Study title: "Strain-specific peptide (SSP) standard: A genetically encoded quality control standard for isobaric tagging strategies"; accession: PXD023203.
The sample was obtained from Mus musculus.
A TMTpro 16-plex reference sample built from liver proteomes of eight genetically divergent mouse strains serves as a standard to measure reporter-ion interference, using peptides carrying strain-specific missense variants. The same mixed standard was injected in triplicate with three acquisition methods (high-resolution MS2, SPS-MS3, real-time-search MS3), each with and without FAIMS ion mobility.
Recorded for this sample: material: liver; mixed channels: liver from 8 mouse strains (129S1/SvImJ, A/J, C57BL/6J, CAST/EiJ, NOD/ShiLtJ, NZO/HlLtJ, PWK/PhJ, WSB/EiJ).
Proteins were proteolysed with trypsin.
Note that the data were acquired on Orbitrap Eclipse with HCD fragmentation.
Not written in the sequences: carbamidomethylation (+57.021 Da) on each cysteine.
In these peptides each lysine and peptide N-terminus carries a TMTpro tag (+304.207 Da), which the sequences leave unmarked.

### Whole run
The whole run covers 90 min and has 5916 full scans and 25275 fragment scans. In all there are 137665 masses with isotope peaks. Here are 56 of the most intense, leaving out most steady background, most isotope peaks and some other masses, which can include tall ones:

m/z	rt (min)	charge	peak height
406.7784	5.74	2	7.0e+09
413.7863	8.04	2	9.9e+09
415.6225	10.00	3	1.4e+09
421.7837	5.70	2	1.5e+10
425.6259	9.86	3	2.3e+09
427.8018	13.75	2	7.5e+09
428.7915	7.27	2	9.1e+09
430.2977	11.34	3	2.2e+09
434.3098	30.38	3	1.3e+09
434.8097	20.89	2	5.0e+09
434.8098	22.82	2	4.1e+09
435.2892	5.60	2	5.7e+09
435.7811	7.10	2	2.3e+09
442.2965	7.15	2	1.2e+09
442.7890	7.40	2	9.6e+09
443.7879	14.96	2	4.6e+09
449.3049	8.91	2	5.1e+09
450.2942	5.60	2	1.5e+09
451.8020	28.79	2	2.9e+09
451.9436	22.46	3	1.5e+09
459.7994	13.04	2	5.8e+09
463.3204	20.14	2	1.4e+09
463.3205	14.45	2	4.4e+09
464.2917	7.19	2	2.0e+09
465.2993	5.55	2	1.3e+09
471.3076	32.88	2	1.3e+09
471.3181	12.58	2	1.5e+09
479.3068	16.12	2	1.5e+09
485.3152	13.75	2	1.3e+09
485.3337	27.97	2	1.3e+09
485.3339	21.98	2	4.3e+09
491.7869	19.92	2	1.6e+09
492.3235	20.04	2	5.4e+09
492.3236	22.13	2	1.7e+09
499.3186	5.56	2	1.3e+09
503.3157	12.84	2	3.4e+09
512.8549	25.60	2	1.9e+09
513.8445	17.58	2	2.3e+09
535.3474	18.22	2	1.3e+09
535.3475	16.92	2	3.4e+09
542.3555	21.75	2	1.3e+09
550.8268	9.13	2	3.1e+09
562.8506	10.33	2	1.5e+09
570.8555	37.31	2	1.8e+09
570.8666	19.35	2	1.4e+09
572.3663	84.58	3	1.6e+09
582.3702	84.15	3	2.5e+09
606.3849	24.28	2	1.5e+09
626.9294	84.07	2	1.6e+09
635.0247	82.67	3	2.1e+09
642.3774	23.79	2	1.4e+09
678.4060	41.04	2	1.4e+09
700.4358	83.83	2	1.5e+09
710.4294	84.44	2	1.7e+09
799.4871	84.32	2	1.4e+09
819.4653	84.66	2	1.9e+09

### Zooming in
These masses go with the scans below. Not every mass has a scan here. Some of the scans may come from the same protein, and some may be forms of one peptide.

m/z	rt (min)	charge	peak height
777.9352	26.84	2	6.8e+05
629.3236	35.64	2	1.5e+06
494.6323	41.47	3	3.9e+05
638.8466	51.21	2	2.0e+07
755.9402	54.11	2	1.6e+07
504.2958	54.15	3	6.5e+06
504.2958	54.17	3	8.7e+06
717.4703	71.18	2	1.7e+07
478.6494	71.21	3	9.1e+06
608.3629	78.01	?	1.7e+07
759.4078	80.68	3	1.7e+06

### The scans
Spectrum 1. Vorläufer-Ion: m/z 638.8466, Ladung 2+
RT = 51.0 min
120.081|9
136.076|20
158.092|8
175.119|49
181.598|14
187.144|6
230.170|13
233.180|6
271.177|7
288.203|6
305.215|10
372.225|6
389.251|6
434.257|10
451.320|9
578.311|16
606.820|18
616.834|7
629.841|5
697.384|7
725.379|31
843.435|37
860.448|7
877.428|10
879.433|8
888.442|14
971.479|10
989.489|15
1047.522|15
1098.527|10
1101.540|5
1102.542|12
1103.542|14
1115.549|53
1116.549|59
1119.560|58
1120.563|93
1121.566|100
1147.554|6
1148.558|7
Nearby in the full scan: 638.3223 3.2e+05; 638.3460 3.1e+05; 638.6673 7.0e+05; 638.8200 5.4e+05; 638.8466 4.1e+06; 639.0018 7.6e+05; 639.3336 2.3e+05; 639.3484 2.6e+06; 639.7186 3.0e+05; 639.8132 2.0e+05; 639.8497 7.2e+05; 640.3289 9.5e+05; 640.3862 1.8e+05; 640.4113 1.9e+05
Match: EGSFYTLR
Estimated confidence: 0.99
Protein: UDP-glucuronosyltransferase 1A1 (Ugt1a1, Q63886)
What each peak is: 120.081 imm F, 136.076 imm Y, 158.092 y1-NH3, 175.119 y1, 271.177 y2-NH3, 288.203 y2, 305.215 whole tag, 372.225 y3-NH3, 389.251 y3, 434.257 b1, 578.311 b3, 629.841 precursor-H2O^2, 697.384 a4, 725.379 b4, 843.435 y7, 860.448 a5, 888.442 b5, 971.479 b6-H2O, 989.489 b6

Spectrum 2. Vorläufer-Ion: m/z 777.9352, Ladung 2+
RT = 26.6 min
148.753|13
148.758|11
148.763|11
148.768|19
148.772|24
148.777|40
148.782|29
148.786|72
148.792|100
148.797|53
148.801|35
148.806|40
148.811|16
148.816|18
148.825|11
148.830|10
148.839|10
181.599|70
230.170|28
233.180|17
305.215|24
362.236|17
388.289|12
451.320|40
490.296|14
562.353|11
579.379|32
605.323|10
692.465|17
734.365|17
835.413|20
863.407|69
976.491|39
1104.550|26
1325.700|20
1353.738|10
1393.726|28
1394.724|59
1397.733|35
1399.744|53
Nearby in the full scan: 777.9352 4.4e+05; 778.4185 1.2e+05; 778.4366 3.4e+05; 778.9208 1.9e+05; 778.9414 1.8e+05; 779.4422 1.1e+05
Match: GQS(fo)EEIQK
Estimated confidence: 0.90
Protein: Large ribosomal subunit protein eL24 (Rpl24, Q8BP67)
What each peak is: 305.215 whole tag, 362.236 b1, 451.320 y1, 490.296 b2, 562.353 y2-NH3, 579.379 y2, 605.323 b3, 692.465 y3, 734.365 b4, 835.413 a5, 863.407 b5, 976.491 b6, 1104.550 b7

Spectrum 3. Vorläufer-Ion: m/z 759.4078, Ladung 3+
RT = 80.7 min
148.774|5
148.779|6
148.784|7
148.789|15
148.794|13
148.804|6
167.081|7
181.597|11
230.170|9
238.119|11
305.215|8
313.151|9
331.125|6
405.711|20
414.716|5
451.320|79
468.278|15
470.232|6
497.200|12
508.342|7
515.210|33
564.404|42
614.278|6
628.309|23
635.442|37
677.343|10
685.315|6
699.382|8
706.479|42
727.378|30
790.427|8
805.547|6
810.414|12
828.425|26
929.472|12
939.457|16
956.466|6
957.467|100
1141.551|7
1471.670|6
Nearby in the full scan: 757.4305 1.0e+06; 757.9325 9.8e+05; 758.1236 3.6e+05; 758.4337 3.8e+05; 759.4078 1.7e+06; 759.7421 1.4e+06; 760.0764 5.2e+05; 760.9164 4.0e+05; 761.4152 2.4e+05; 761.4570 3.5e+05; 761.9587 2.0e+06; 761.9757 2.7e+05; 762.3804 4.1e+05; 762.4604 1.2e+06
Match: YCVTEPSAGSDVAAIK
Estimated confidence: 0.99
Protein: Medium-chain specific acyl-CoA dehydrogenase, mitochondrial (Acadm, P45952)
What each peak is: 305.215 whole tag, 313.151 PSAG internal, 331.125 AGSD internal, 451.320 y1, 468.278 b1, 515.210 PSAGSD internal, 564.404 y2, 628.309 b2, 635.442 y3, 699.382 a3, 706.479 y4, 727.378 b3, 805.547 y5, 810.414 b4-H2O, 828.425 b4, 929.472 a5, 939.457 b5-H2O, 957.467 b5, 1141.551 b7, 1471.670 b11

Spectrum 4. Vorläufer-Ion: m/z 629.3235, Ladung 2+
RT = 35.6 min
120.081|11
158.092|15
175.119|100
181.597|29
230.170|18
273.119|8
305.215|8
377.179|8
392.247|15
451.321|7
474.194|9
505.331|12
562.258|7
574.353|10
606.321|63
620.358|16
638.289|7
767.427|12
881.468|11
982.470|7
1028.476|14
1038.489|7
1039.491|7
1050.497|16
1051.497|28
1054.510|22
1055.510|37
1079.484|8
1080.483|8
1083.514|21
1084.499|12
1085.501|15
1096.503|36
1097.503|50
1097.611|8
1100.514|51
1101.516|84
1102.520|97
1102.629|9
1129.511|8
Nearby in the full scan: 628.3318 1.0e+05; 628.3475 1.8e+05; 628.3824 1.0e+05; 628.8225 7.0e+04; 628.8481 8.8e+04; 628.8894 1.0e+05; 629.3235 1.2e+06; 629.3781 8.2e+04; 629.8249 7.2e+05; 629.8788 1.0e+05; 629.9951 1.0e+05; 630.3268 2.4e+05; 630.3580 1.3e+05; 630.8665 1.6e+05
Match: SLS(fo)FNSDR
Estimated confidence: 0.90
Protein: UDP-glucuronosyltransferase 1A1 (Ugt1a1, Q63886)
What each peak is: 120.081 imm F, 158.092 y1-NH3, 175.119 y1, 273.119 y2-NH3, 305.215 whole tag, 377.179 y3, 392.247 b1, 474.194 y4-NH3, 505.331 b2, 620.358 b3, 638.289 y5, 767.427 b4, 881.468 b5

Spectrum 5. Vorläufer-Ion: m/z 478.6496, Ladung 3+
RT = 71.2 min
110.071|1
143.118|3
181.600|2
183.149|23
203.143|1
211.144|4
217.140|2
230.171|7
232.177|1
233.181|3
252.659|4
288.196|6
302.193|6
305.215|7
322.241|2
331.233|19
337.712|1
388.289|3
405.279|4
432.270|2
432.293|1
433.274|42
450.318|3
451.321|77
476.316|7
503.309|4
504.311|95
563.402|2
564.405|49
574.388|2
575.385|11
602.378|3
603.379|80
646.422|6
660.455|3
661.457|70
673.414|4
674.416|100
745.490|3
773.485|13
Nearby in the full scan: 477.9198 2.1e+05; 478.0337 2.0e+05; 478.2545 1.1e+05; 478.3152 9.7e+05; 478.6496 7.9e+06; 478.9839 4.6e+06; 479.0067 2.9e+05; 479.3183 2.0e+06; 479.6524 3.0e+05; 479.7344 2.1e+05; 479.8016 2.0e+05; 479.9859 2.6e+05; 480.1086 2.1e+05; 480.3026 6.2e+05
Match: QAVAVPLK
Estimated confidence: 0.99
Protein: Formimidoyltransferase-cyclodeaminase (Ftcd, Q91XD4)
What each peak is: 183.149 PL-CO internal, 211.144 PL internal, 305.215 whole tag, 331.233 y3^2, 405.279 a1, 433.274 b1, 451.321 y1, 476.316 a2, 504.311 b2, 564.405 y2, 575.385 a3, 603.379 b3, 646.422 a4, 661.457 y3, 674.416 b4, 745.490 a5, 773.485 b5

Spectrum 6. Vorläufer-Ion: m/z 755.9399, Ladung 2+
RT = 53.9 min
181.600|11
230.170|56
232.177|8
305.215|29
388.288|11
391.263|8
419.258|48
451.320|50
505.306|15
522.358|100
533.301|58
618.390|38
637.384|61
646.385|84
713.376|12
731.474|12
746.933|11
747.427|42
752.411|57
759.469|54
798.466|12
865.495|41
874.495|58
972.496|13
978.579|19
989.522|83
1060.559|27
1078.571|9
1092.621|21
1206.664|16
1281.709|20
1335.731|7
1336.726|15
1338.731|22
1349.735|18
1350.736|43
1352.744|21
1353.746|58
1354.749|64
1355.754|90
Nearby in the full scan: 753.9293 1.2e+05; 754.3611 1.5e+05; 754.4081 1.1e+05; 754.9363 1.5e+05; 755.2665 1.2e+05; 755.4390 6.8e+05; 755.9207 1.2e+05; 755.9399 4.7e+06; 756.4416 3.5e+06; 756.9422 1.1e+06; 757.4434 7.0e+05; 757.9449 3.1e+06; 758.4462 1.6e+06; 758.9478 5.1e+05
Match: NNLIDDAK
Estimated confidence: 0.99
Protein: Peroxisomal coenzyme A diphosphatase NUDT7 (Nudt7, Q99P30)
What each peak is: 305.215 whole tag, 391.263 a1, 419.258 b1, 451.320 y1, 505.306 a2, 522.358 y2, 533.301 b2, 618.390 a3, 637.384 y3, 646.385 b3, 731.474 a4, 746.933 precursor-H2O^2, 747.427 precursor-NH3^2, 752.411 y4, 759.469 b4, 865.495 y5, 874.495 b5, 972.496 b6-NH3, 978.579 y6, 989.522 b6, 1060.559 b7, 1092.621 y7

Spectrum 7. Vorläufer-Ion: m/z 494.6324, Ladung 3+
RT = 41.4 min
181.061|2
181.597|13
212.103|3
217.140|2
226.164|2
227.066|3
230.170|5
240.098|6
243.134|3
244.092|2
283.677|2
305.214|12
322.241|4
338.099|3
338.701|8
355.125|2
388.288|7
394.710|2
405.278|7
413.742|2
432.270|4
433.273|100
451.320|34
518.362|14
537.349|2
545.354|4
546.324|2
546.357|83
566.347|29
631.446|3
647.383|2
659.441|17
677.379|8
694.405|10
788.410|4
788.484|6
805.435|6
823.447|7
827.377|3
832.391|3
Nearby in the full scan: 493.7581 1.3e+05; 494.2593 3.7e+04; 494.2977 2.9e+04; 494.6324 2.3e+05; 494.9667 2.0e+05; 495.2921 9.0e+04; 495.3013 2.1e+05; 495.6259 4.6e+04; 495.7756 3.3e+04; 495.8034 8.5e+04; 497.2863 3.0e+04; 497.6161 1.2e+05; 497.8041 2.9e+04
Match: QIIEQDK
Estimated confidence: 0.99
Protein: Tight junction protein 2 (Tjp2, Q9Z0U1)
What each peak is: 226.164 y1^2, 243.134 IE internal, 244.092 QD internal, 283.677 y2^2, 305.214 whole tag, 338.701 y3-H2O^2, 405.278 a1, 433.273 b1, 451.320 y1, 518.362 a2, 546.357 b2, 566.347 y2, 631.446 a3, 659.441 b3, 677.379 y3-NH3, 694.405 y3, 788.484 b4, 805.435 y4-H2O, 823.447 y4

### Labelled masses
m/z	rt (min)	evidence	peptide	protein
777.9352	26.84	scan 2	GQS(fo)EEIQK	Rpl24
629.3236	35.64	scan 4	SLS(fo)FNSDR	Ugt1a1
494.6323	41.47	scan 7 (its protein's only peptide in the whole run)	QIIEQDK	Tjp2 (rests on one peptide)
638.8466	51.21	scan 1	EGSFYTLR	Ugt1a1
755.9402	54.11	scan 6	NNLIDDAK	Nudt7
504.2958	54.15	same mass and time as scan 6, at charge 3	NNLIDDAK	Nudt7
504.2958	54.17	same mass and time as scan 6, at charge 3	NNLIDDAK	Nudt7
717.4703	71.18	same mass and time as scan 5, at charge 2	QAVAVPLK	Ftcd
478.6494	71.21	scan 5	QAVAVPLK	Ftcd
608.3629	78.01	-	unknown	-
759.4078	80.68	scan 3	YCVTEPSAGSDVAAIK	Acadm

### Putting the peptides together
- Scans 1 and 4: 2 peptides of UDP-glucuronosyltransferase 1A1 (Ugt1a1, Q63886). These scans cover residues 72-79 and 198-205 of its 535 residues.